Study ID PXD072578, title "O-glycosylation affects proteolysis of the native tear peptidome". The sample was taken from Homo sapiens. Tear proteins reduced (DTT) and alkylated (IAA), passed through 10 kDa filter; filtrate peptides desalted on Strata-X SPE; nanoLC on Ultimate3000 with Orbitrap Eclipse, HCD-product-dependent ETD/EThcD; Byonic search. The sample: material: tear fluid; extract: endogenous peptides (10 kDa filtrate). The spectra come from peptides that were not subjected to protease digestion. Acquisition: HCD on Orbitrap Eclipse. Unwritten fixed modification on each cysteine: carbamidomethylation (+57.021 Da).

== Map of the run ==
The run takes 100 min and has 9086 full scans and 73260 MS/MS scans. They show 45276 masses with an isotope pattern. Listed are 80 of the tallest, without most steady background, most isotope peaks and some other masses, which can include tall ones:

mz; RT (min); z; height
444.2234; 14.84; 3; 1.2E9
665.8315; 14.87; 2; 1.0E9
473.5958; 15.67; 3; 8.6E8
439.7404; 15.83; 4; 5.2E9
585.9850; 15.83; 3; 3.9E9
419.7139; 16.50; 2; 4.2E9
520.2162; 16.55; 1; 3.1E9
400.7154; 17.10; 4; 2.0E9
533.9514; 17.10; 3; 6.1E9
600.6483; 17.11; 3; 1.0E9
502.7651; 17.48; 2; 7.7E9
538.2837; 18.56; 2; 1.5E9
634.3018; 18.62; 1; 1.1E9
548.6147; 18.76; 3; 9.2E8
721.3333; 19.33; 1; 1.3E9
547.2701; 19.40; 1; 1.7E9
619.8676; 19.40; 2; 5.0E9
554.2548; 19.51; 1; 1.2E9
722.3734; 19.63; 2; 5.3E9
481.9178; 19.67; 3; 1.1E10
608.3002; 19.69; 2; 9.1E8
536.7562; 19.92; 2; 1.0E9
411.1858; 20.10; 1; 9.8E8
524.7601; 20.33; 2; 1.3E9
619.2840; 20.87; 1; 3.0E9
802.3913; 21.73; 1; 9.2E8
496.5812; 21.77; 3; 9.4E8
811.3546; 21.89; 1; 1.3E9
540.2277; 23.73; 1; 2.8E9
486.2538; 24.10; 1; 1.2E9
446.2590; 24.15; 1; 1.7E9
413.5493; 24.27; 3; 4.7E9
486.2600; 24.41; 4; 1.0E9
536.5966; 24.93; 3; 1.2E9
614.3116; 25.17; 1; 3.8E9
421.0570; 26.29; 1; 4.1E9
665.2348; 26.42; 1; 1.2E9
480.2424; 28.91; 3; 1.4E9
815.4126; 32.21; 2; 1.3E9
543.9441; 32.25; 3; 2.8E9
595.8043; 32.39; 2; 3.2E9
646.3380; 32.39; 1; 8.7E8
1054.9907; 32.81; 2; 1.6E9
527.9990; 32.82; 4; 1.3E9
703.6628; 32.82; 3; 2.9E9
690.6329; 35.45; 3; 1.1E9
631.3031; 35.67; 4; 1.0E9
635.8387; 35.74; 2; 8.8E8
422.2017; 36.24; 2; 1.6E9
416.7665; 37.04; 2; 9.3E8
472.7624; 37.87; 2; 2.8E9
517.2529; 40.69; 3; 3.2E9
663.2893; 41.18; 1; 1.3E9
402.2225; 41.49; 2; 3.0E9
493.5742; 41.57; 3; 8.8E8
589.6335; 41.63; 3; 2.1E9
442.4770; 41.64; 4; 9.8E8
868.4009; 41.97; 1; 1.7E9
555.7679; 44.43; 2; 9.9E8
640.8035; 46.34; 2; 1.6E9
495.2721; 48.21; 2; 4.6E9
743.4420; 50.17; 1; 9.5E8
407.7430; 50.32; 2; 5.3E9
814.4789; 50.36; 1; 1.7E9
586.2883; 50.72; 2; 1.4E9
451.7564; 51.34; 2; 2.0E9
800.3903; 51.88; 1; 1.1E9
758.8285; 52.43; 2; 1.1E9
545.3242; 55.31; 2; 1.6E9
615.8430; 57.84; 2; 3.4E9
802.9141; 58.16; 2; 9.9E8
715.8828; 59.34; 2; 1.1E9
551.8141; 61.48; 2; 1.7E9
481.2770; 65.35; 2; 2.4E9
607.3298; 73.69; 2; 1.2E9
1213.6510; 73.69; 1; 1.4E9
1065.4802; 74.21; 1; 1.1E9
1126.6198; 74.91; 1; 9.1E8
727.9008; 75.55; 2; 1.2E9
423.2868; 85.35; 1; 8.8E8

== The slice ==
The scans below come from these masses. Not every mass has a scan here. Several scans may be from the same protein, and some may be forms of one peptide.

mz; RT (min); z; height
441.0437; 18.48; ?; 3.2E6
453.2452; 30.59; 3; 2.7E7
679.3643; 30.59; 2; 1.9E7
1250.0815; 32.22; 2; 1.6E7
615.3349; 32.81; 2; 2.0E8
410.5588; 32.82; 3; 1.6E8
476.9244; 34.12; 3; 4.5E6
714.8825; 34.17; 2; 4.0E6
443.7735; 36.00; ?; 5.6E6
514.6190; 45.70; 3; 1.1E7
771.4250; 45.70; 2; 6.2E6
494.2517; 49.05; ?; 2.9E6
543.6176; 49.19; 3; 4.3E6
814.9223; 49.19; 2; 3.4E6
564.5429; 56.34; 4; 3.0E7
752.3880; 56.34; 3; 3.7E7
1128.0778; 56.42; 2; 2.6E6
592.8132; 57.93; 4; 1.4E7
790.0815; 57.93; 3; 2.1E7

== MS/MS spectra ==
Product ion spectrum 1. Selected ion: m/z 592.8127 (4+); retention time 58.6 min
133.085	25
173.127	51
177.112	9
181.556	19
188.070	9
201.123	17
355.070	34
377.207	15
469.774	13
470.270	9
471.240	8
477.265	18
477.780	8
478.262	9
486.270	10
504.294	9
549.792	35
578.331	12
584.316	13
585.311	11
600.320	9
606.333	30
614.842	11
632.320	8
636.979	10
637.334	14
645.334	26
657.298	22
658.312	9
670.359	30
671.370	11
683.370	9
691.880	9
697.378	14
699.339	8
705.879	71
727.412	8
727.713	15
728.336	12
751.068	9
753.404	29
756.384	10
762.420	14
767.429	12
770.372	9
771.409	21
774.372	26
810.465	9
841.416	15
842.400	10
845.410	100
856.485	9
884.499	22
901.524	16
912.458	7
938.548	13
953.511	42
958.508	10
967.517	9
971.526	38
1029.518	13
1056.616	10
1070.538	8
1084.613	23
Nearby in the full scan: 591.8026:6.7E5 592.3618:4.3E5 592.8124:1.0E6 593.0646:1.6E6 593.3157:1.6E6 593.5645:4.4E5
Best candidate: IKRDSPIQCIQAIAENRADAV
Match probability: 90%
Source protein: Lactotransferrin (LTF, P02788)
Ions assigned: b8++ at 469.774 | y9-NH3++ at 471.240 | b9++ at 549.792 | b10++ at 606.333 | y6 at 645.334 | b11++ at 670.359 | b12-NH3++ at 697.378 | b12++ at 705.879 | b20+++ at 751.068 | b13-H2O++ at 753.404 | b13++ at 762.420 | y7 at 774.372 | y8 at 845.410 | b8 at 938.548 | y9 at 958.508 | y10 at 1029.518

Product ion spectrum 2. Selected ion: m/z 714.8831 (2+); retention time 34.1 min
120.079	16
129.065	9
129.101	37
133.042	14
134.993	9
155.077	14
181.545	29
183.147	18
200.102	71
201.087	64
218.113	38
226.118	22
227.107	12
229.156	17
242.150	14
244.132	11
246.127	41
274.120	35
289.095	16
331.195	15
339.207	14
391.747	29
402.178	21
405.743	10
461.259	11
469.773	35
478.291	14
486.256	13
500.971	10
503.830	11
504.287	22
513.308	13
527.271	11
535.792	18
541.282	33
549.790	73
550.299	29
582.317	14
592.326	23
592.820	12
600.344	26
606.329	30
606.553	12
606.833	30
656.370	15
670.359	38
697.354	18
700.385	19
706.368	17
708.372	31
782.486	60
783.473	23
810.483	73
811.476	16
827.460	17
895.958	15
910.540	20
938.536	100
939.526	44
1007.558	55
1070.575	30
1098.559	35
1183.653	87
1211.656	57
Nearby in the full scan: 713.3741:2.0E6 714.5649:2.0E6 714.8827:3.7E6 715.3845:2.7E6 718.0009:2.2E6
Against scan 1, this peptide measures about 939.47 Da lighter. Shared peaks include that scan's b8, b8++, b9++, b10++ and b11++.
Best candidate: IKRDSPIQCIQA
Match probability: 99%
Source protein: Lactotransferrin (LTF, P02788)
Ions assigned: immonium C(cam) at 133.042 | y2-H2O at 200.102 | y2-NH3 at 201.087 | y2 at 218.113 | y3 at 331.195 | internal IQC at 402.178 | b7++ at 405.743 | b8-NH3++ at 461.259 | b8++ at 469.773 | b4 at 513.308 | b9-NH3++ at 541.282 | b9++ at 549.790 | b5 at 600.344 | b10++ at 606.329 | b10++ M+1 at 606.833 | b11++ at 670.359 | parent-NH3++ at 706.368 | a7 at 782.486 | b7 at 810.483 | a8 at 910.540 | b8 at 938.536 | a9 at 1070.575 | b9 at 1098.559 | a10 at 1183.653 | b10 at 1211.656

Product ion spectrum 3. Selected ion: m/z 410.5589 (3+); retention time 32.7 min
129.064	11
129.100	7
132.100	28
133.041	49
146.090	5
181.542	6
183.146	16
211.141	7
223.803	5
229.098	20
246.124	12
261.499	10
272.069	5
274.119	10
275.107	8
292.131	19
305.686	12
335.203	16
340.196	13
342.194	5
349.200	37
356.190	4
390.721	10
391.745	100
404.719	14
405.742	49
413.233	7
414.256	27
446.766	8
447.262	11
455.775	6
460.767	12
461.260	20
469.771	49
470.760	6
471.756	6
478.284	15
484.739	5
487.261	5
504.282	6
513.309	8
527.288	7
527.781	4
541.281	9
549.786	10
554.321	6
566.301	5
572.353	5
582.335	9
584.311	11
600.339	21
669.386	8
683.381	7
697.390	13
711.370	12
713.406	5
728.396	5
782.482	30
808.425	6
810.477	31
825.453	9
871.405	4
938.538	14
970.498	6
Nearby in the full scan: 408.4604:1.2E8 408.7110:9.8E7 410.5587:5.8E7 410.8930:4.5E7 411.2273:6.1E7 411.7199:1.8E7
Against scan 2, the neutral mass is about 199.10 Da lighter. Shared peaks include that scan's b4, b5, b7, b7++, b8, b8++ and b9++. Moved by the same mass: that scan's y3 to 132.100 (y1 here).
Best candidate: IKRDSPIQCI
Match probability: 99%
Source protein: Lactotransferrin (LTF, P02788)
Ions assigned: y1 at 132.100 | immonium C(cam) at 133.041 | y2-H2O at 274.119 | y2 at 292.131 | b6-H2O++ at 340.196 | b6++ at 349.200 | b7++ at 405.742 | b8-H2O++ at 460.767 | b8-NH3++ at 461.260 | b8++ at 469.771 | internal KRDS at 487.261 | b4 at 513.309 | b9++ at 549.786 | b5-H2O at 582.335 | b5 at 600.339 | b6 at 697.390 | a7 at 782.482 | b7 at 810.477 | b8 at 938.538

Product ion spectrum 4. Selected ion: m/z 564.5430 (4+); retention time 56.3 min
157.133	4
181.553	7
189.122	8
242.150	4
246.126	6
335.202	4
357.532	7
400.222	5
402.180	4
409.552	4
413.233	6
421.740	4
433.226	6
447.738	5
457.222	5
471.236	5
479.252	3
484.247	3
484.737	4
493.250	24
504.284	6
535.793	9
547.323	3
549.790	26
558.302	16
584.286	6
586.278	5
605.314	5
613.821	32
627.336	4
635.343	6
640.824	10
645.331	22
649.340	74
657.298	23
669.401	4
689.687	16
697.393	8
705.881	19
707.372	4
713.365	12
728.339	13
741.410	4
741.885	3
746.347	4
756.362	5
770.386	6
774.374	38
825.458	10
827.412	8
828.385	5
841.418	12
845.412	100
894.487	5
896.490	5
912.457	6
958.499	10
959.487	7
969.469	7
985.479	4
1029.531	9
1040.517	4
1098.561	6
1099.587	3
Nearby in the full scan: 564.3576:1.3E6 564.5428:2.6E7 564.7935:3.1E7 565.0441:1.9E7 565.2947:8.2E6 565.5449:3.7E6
Relative to scan 1, this peptide measures about 113.08 Da lighter. Shared peaks include scan 1's y6, y7, y8, y9 and y10. Shifted by that mass, divided by the ion's charge: that scan's b8 to 825.458 (b7 here), b8++ to 413.233 (b7++ here), b9++ to 493.250 (b8++ here), b10++ to 549.790 (b9++ here), b11++ to 613.821 (b10++ here).
Best candidate: KRDSPIQCIQAIAENRADAV
Match probability: 99%
Source protein: Lactotransferrin (LTF, P02788)
Ions assigned: y2 at 189.122 | internal IQ at 242.150 | internal IQC at 402.180 | b10+++ at 409.552 | b7++ at 413.233 | b11+++ at 433.226 | y9-NH3++ at 471.236 | b8-H2O++ at 484.247 | b8-NH3++ at 484.737 | b8++ at 493.250 | b9++ at 549.790 | b10-NH3++ at 605.314 | b10++ at 613.821 | y12-NH3++ at 627.336 | b11-NH3++ at 640.824 | y6 at 645.331 | b11++ at 649.340 | a6 at 669.401 | b18+++ at 689.687 | b6 at 697.393 | b12++ at 705.881 | b19+++ at 713.365 | b13++ at 741.410 | y7-H2O at 756.362 | y7 at 774.374 | b7 at 825.458 | y8-H2O at 827.412 | y8-NH3 at 828.385 | y8 at 845.412 | y9 at 958.499 | b8 at 985.479 | y10 at 1029.531 | b9 at 1098.561

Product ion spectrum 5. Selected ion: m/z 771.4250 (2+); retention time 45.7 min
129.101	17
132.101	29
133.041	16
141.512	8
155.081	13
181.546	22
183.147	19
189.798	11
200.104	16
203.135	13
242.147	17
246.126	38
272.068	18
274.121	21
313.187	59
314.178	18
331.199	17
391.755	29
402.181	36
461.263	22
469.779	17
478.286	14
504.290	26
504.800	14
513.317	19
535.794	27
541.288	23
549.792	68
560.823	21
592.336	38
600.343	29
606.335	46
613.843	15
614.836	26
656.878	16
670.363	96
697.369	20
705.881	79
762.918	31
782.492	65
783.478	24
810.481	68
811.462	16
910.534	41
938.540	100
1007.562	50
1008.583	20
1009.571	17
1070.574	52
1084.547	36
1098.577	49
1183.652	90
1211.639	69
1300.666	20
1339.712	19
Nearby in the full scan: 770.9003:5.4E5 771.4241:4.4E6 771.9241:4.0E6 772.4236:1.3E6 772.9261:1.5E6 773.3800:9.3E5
Relative to scan 2, this peptide measures about 113.08 Da heavier. Recurring here: that scan's b7, b8, b8++, b9, b9++, b10, b10++ and b11++. Moved by the same mass: scan 2's y2 to 331.199 (y3 here).
Best candidate: IKRDSPIQCIQAI
Match probability: 99%
Source protein: Lactotransferrin (LTF, P02788)
Ions assigned: y1 at 132.101 | internal QA at 200.104 | internal CI-CO at 246.126 | internal CI at 274.121 | y3-H2O at 313.187 | y3 at 331.199 | internal IQC at 402.181 | b8-NH3++ at 461.263 | b8++ at 469.779 | b4 at 513.317 | b9++ at 549.792 | b5 at 600.343 | b10++ at 606.335 | b11++ at 670.363 | b12-NH3++ at 697.369 | b12++ at 705.881 | parent-NH3++ at 762.918 | a7 at 782.492 | b7 at 810.481 | b8 at 938.540 | a9 at 1070.574 | b9 at 1098.577 | b10 at 1211.639 | y11 at 1300.666 | b11 at 1339.712

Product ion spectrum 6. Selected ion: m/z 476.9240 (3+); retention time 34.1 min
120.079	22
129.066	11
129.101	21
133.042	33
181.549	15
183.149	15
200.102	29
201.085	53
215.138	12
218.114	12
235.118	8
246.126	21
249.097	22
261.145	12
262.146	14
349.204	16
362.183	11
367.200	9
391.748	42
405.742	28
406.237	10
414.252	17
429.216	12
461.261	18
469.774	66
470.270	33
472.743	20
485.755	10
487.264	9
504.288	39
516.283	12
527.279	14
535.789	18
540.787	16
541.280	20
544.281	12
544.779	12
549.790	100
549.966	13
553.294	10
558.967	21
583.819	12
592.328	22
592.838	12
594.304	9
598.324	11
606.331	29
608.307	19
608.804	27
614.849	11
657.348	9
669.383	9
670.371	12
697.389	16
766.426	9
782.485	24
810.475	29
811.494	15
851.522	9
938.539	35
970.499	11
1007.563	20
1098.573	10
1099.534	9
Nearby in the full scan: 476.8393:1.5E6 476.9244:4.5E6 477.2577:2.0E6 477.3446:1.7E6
The same neutral mass as scan 2, at another charge and at about the same time. Shared peaks include scan 2's b7++, b8, b8++, b9, b9++, b10++, b11++ and y2.
Best candidate: IKRDSPIQCIQA
Match probability: 99%
Source protein: Lactotransferrin (LTF, P02788)
Ions assigned: immonium C(cam) at 133.042 | y2-H2O at 200.102 | y2-NH3 at 201.085 | y2 at 218.114 | b6++ at 349.204 | b7++ at 405.742 | b8-NH3++ at 461.261 | b8++ at 469.774 | internal KRDS at 487.264 | b9-H2O++ at 540.787 | b9-NH3++ at 541.280 | b9++ at 549.790 | y10++ at 594.304 | b10++ at 606.331 | b11++ at 670.371 | b6 at 697.389 | a7 at 782.485 | b7 at 810.475 | b8 at 938.539 | b9 at 1098.573

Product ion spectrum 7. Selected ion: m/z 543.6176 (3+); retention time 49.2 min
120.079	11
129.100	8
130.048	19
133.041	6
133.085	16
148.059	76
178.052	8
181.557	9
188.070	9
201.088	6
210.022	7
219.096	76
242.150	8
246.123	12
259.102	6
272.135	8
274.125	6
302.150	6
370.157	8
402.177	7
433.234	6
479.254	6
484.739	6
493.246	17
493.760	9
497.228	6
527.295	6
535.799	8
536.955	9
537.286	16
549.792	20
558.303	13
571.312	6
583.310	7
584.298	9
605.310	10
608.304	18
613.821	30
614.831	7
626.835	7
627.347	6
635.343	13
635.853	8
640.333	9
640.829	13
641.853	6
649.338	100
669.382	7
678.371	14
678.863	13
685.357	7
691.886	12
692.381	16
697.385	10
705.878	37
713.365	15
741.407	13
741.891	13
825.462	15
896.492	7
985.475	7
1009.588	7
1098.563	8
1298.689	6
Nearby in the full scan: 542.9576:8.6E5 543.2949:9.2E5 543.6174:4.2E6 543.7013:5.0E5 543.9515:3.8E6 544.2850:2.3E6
Against scan 4, this peptide measures about 626.31 Da lighter. The peaks in common include scan 4's b8, b8++, b9, b9++, b10++, b11++, b12++ and b13++. Moved by the same mass: scan 4's y7 to 148.059 (y1 here), y8 to 219.096 (y2 here).
Best candidate: KRDSPIQCIQAIAE
Match probability: 99%
Source protein: Lactotransferrin (LTF, P02788)
Ions assigned: y1-H2O at 130.048 | immonium C(cam) at 133.041 | y1 at 148.059 | y2-H2O at 201.088 | y2 at 219.096 | internal IQ at 242.150 | internal RD at 272.135 | internal IQC at 402.177 | b8-NH3++ at 484.739 | b8++ at 493.246 | b9++ at 549.792 | b10-NH3++ at 605.310 | b10++ at 613.821 | y6-NH3 at 627.347 | b11-H2O++ at 640.333 | b11-NH3++ at 640.829 | b11++ at 649.338 | b6 at 697.385 | b12++ at 705.878 | b13++ at 741.407 | b7 at 825.462 | b8 at 985.475 | b9 at 1098.563

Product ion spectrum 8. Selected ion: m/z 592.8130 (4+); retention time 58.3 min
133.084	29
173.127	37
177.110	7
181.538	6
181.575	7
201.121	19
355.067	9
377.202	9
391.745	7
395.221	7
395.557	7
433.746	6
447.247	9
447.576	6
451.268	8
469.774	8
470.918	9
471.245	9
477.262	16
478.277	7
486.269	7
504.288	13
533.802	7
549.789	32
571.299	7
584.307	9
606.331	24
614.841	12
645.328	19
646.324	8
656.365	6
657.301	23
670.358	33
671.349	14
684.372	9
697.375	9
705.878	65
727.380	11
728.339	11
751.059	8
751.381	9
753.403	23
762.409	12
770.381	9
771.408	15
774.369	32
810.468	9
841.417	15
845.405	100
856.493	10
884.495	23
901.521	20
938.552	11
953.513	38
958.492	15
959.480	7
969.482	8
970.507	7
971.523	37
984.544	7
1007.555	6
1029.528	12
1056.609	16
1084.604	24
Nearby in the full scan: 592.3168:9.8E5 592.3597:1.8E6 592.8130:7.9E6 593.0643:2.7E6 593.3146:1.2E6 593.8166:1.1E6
The same precursor as scan 1 and at about the same time. The peaks in common include scan 1's b12++, b13++, b20+++, y6, y7, y8, y9 and y10.
Best candidate: IKRDSPIQCIQAIAENRADAV
Match probability: 99%
Source protein: Lactotransferrin (LTF, P02788)
Ions assigned: b11+++ at 447.247 | b8++ at 469.774 | b12+++ at 470.918 | y9-NH3++ at 471.245 | b9++ at 549.789 | b10++ at 606.331 | y6 at 645.328 | b11++ at 670.358 | b12-NH3++ at 697.375 | b12++ at 705.878 | b19+++ at 727.380 | b20+++ at 751.059 | b13-H2O++ at 753.403 | b13++ at 762.409 | y7 at 774.369 | b7 at 810.468 | y8 at 845.405 | b8 at 938.552 | y9 at 958.492 | y10 at 1029.528

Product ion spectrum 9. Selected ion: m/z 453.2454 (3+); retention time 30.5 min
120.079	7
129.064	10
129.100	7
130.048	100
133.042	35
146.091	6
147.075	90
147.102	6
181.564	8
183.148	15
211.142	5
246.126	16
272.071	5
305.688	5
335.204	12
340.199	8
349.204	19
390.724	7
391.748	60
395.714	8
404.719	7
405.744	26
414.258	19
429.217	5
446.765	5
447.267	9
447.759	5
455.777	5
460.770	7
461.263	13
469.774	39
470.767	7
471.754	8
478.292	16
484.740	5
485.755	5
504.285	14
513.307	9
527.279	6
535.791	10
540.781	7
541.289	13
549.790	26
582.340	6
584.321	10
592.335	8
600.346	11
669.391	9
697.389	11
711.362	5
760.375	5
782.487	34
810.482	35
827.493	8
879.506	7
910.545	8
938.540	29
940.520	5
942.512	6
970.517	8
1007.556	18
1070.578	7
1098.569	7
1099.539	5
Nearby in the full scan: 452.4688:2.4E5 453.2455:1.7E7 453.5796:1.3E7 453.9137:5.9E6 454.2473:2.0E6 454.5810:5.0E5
Against scan 6, the neutral mass is about 71.04 Da lighter. Shared peaks include scan 6's b6++, b7, b7++, b8, b8++, b9 and b9++. Shifted by that mass: scan 6's y2 to 147.075 (y1 here).
Best candidate: IKRDSPIQCIQ
Match probability: 99%
Source protein: Lactotransferrin (LTF, P02788)
Ions assigned: y1-H2O at 129.064 | y1-NH3 at 130.048 | immonium C(cam) at 133.042 | y1 at 147.075 | internal PI-CO at 183.148 | internal PI at 211.142 | b6-H2O++ at 340.199 | b6++ at 349.204 | b7++ at 405.744 | b8-H2O++ at 460.770 | b8-NH3++ at 461.263 | b8++ at 469.774 | b4 at 513.307 | b9-H2O++ at 540.781 | b9++ at 549.790 | b5-H2O at 582.340 | b5 at 600.346 | a7 at 782.487 | b7 at 810.482 | a8 at 910.545 | b8 at 938.540 | a9 at 1070.578 | b9 at 1098.569

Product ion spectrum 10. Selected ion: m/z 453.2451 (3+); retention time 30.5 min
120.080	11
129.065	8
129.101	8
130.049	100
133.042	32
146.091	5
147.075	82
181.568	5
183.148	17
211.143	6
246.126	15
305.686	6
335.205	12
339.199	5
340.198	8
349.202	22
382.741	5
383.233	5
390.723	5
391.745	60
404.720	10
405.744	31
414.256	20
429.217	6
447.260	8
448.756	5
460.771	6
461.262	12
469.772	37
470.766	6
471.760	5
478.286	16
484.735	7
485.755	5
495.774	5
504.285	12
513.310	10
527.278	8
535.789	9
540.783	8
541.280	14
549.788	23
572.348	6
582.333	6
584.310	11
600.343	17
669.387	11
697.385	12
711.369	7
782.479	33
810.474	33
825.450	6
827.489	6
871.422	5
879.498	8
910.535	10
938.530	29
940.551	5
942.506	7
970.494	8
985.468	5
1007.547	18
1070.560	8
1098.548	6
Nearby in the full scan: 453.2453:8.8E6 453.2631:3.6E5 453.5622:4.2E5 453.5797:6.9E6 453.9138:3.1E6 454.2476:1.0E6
The same precursor as scan 9 and at about the same time. The peaks in common include that scan's b5, b6++, b7, b7++, b8, b8++, b9++ and y1.
Best candidate: IKRDSPIQCIQ
Match probability: 99%
Source protein: Lactotransferrin (LTF, P02788)
Ions assigned: y1-H2O at 129.065 | y1-NH3 at 130.049 | immonium C(cam) at 133.042 | y1 at 147.075 | internal PI-CO at 183.148 | internal PI at 211.143 | internal PIQ at 339.199 | b6-H2O++ at 340.198 | b6++ at 349.202 | b7++ at 405.744 | b8-H2O++ at 460.771 | b8-NH3++ at 461.262 | b8++ at 469.772 | b4 at 513.310 | b9-H2O++ at 540.783 | b9-NH3++ at 541.280 | b9++ at 549.788 | a5 at 572.348 | b5-H2O at 582.333 | b5 at 600.343 | a7 at 782.479 | b7 at 810.474 | a8 at 910.535 | b8 at 938.530

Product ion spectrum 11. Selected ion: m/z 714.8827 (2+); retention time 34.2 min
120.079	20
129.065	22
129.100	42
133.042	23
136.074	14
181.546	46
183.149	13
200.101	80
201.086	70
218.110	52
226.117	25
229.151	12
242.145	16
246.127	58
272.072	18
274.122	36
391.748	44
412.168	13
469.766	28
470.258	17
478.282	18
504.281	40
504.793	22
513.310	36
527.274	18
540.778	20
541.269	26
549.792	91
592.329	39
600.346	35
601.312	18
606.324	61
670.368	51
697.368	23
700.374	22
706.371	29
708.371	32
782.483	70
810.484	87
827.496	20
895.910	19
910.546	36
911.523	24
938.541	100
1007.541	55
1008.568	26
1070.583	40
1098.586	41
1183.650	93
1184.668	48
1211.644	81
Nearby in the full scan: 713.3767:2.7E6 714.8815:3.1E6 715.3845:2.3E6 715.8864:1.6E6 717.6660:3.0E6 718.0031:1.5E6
The same neutral mass as scan 6, in a different charge state and at about the same time. The peaks in common include that scan's b7, b8, b8++, b9, b9++, b10++, b11++ and y2.
Best candidate: IKRDSPIQCIQA
Match probability: 99%
Source protein: Lactotransferrin (LTF, P02788)
Ions assigned: immonium C(cam) at 133.042 | y2-H2O at 200.101 | y2-NH3 at 201.086 | y2 at 218.110 | internal CI-CO at 246.127 | internal CI at 274.122 | b8++ at 469.766 | b4 at 513.310 | b9-H2O++ at 540.778 | b9-NH3++ at 541.269 | b9++ at 549.792 | b5 at 600.346 | b10++ at 606.324 | b11++ at 670.368 | parent-NH3++ at 706.371 | a7 at 782.483 | b7 at 810.484 | a8 at 910.546 | b8 at 938.541 | a9 at 1070.583 | b9 at 1098.586 | b10 at 1211.644

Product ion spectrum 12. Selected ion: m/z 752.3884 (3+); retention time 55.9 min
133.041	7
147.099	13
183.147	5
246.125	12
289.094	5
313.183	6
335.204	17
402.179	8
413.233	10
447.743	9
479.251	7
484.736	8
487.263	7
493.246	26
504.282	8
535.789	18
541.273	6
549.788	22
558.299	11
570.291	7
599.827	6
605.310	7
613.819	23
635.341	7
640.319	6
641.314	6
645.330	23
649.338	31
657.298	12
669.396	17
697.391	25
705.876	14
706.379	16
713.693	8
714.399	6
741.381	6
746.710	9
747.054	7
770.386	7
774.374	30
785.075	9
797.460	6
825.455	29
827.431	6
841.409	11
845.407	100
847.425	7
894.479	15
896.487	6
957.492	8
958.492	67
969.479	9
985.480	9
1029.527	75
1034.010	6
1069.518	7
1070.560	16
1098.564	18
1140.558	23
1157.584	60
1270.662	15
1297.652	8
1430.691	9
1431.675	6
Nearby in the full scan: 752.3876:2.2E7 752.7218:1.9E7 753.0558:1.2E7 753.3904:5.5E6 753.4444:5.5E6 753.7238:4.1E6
The same neutral mass as scan 4, in a different charge state and at about the same time. The peaks in common include that scan's b10++, b11++, b12++, y6, y7, y8, y9 and y10.
Best candidate: KRDSPIQCIQAIAENRADAV
Match probability: 99%
Source protein: Lactotransferrin (LTF, P02788)
Ions assigned: immonium C(cam) at 133.041 | internal QC at 289.094 | internal IQA at 313.183 | internal IQC at 402.179 | b7++ at 413.233 | b8-NH3++ at 484.736 | b4 at 487.263 | b8++ at 493.246 | b9-NH3++ at 541.273 | b9++ at 549.788 | y11-H2O++ at 570.291 | b10-NH3++ at 605.310 | b10++ at 613.819 | b11-H2O++ at 640.319 | y6 at 645.330 | b11++ at 649.338 | a6 at 669.396 | b6 at 697.391 | b12++ at 705.876 | b12++ M+1 at 706.379 | b13++ at 741.381 | parent-NH3+++ at 746.710 | y7 at 774.374 | a7 at 797.460 | b7 at 825.455 | y15-H2O++ at 827.431 | y8 at 845.407 | a8 at 957.492 | y9 at 958.492 | b8 at 985.480 | y10 at 1029.527 | b18++ at 1034.010 | b19++ at 1069.518 | b9 at 1098.564 | y11-NH3 at 1140.558 | y11 at 1157.584 | y12 at 1270.662 | b11 at 1297.652 | y13 at 1430.691

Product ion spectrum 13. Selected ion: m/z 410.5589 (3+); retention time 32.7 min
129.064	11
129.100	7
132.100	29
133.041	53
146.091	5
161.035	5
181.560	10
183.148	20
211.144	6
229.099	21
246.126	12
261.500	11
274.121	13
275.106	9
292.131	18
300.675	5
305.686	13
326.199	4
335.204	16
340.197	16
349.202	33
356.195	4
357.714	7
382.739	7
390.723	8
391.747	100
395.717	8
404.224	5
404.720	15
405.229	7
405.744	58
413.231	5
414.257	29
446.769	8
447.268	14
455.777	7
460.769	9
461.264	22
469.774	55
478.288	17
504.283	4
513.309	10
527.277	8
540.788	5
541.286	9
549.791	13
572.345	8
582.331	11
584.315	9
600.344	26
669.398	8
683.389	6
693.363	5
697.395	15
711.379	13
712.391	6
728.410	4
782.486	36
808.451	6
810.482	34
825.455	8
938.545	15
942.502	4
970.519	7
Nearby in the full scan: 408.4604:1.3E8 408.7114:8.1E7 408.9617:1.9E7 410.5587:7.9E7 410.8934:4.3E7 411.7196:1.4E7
The same precursor as scan 3 and at about the same time. Recurring here: that scan's b6++, b7, b7++, b8, b8++, b9++, y1 and y2.
Best candidate: IKRDSPIQCI
Match probability: 99%
Source protein: Lactotransferrin (LTF, P02788)
Ions assigned: y1 at 132.100 | immonium C(cam) at 133.041 | y2-H2O at 274.121 | y2 at 292.131 | b5++ at 300.675 | b6-H2O++ at 340.197 | b6++ at 349.202 | b7++ at 405.744 | b8-H2O++ at 460.769 | b8-NH3++ at 461.264 | b8++ at 469.774 | b4 at 513.309 | b9-H2O++ at 540.788 | b9++ at 549.791 | a5 at 572.345 | b5-H2O at 582.331 | b5 at 600.344 | a6 at 669.398 | b6 at 697.395 | a7 at 782.486 | b7 at 810.482 | b8 at 938.545

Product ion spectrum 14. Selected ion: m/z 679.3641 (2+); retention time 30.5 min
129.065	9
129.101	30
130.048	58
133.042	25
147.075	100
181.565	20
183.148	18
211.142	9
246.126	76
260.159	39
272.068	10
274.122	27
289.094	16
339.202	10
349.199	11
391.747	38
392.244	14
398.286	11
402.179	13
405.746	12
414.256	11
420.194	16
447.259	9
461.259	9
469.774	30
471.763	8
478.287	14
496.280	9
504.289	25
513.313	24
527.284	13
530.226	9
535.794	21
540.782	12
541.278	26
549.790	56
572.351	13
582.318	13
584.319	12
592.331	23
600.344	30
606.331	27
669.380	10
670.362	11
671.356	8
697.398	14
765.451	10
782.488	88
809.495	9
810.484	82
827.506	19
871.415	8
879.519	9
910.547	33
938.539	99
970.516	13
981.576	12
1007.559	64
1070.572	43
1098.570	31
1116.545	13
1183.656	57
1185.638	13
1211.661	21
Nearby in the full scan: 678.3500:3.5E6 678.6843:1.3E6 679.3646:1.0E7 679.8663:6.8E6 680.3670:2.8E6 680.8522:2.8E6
The same neutral mass as scan 10, at another charge and at about the same time. Shared peaks include that scan's b5, b6++, b7, b7++, b8, b8++, b9++ and y1.
Best candidate: IKRDSPIQCIQ
Match probability: 99%
Source protein: Lactotransferrin (LTF, P02788)
Ions assigned: y1-H2O at 129.065 | y1-NH3 at 130.048 | immonium C(cam) at 133.042 | y1 at 147.075 | internal PI-CO at 183.148 | internal PI at 211.142 | internal CI-CO at 246.126 | y2 at 260.159 | internal CI at 274.122 | internal QC at 289.094 | internal PIQ at 339.202 | b6++ at 349.199 | b3 at 398.286 | y3-H2O at 402.179 | b7++ at 405.746 | y3 at 420.194 | b8-NH3++ at 461.259 | b8++ at 469.774 | b4 at 513.313 | b9-H2O++ at 540.782 | b9-NH3++ at 541.278 | b9++ at 549.790 | a5 at 572.351 | b5 at 600.344 | b10++ at 606.331 | parent-H2O++ at 670.362 | b6 at 697.398 | a7 at 782.488 | b7 at 810.484 | a8 at 910.547 | b8 at 938.539 | a9 at 1070.572 | b9 at 1098.570 | y9 at 1116.545 | a10 at 1183.656 | b10 at 1211.661

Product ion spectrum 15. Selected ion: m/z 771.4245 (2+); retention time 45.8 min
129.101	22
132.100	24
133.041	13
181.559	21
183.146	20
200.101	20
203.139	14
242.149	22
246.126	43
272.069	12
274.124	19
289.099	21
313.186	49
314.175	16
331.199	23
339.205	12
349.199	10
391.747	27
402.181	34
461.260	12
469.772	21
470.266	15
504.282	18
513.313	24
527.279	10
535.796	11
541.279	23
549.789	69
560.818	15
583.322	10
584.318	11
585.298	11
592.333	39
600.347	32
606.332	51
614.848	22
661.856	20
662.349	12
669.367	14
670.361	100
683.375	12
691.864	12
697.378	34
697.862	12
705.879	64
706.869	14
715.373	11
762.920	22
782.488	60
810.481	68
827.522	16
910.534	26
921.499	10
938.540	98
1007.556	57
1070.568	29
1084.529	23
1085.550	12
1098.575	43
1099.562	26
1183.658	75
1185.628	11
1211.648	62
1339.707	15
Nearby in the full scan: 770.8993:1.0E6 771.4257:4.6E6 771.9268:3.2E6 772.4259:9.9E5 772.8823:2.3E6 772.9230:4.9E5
The same precursor as scan 5 and at about the same time. The peaks in common include scan 5's b9++, b10, b10++, b11, b11++, b12++, y1 and y3.
Best candidate: IKRDSPIQCIQAI
Match probability: 99%
Source protein: Lactotransferrin (LTF, P02788)
Ions assigned: y1 at 132.100 | immonium C(cam) at 133.041 | internal QA at 200.101 | y2 at 203.139 | internal IQ at 242.149 | y3-H2O at 313.186 | y3-NH3 at 314.175 | y3 at 331.199 | b6++ at 349.199 | internal IQC at 402.181 | b8-NH3++ at 461.260 | b8++ at 469.772 | b4 at 513.313 | b9-NH3++ at 541.279 | b9++ at 549.789 | b5-NH3 at 583.322 | b5 at 600.347 | b10++ at 606.332 | b11-NH3++ at 661.856 | b11++ at 670.361 | b12++ at 705.879 | parent-NH3++ at 762.920 | a7 at 782.488 | b7 at 810.481 | b8-NH3 at 921.499 | b8 at 938.540 | b9 at 1098.575 | a10 at 1183.658 | b10 at 1211.648 | b11 at 1339.707

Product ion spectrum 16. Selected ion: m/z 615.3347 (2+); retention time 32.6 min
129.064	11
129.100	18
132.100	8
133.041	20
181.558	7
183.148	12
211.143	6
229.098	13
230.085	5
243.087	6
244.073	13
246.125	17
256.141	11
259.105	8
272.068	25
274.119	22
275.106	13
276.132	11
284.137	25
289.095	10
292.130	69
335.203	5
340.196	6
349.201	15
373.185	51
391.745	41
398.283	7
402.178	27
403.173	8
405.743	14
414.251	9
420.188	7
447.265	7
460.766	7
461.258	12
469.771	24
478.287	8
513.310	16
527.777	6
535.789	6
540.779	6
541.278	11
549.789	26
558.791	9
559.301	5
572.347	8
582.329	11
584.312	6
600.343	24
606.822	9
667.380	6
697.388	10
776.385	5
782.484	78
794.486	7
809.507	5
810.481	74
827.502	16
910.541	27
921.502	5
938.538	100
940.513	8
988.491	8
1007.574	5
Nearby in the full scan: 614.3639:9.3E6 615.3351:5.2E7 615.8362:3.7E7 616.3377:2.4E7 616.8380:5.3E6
The same neutral mass as scan 3, in a different charge state and at about the same time. The peaks in common include that scan's b6++, b7, b7++, b8, b8++, b9++, y1 and y2.
Best candidate: IKRDSPIQCI
Match probability: 99%
Source protein: Lactotransferrin (LTF, P02788)
Ions assigned: y1 at 132.100 | immonium C(cam) at 133.041 | internal PI-CO at 183.148 | internal PI at 211.143 | y2-H2O at 274.119 | internal QC at 289.095 | y2 at 292.130 | b6-H2O++ at 340.196 | b6++ at 349.201 | b3 at 398.283 | y3-H2O at 402.178 | b7++ at 405.743 | y3 at 420.188 | b8-H2O++ at 460.766 | b8-NH3++ at 461.258 | b8++ at 469.771 | b4 at 513.310 | b9-H2O++ at 540.779 | b9-NH3++ at 541.278 | b9++ at 549.789 | y9++ at 558.791 | a5 at 572.347 | b5-H2O at 582.329 | b5 at 600.343 | parent-NH3++ at 606.822 | b6 at 697.388 | a7 at 782.484 | b7 at 810.481 | a8 at 910.541 | b8-NH3 at 921.502 | b8 at 938.538 | y8 at 988.491

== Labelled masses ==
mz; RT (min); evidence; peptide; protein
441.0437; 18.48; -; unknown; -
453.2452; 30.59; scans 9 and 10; IKRDSPIQCIQ; LTF
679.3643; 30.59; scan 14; IKRDSPIQCIQ; LTF
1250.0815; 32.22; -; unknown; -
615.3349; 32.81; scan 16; IKRDSPIQCI; LTF
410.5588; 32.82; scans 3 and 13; IKRDSPIQCI; LTF
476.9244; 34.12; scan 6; IKRDSPIQCIQA; LTF
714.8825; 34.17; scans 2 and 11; IKRDSPIQCIQA; LTF
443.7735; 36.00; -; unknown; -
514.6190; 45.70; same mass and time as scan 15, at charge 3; IKRDSPIQCIQAI; LTF
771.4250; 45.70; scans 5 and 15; IKRDSPIQCIQAI; LTF
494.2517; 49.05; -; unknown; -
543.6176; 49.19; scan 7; KRDSPIQCIQAIAE; LTF
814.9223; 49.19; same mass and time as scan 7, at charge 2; KRDSPIQCIQAIAE; LTF
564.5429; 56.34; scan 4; KRDSPIQCIQAIAENRADAV; LTF
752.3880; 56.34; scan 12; KRDSPIQCIQAIAENRADAV; LTF
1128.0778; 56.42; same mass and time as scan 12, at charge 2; KRDSPIQCIQAIAENRADAV; LTF
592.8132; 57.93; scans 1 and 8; IKRDSPIQCIQAIAENRADAV; LTF
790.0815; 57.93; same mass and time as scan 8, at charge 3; IKRDSPIQCIQAIAENRADAV; LTF

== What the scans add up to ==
- Scans 1, 2, 3, 4, 5, 6, 7, 8, 9, 10, 11, 12, 13, 14, 15 and 16: 7 peptides of Lactotransferrin (LTF, P02788). These scans cover residues 56-76 of its 710 residues.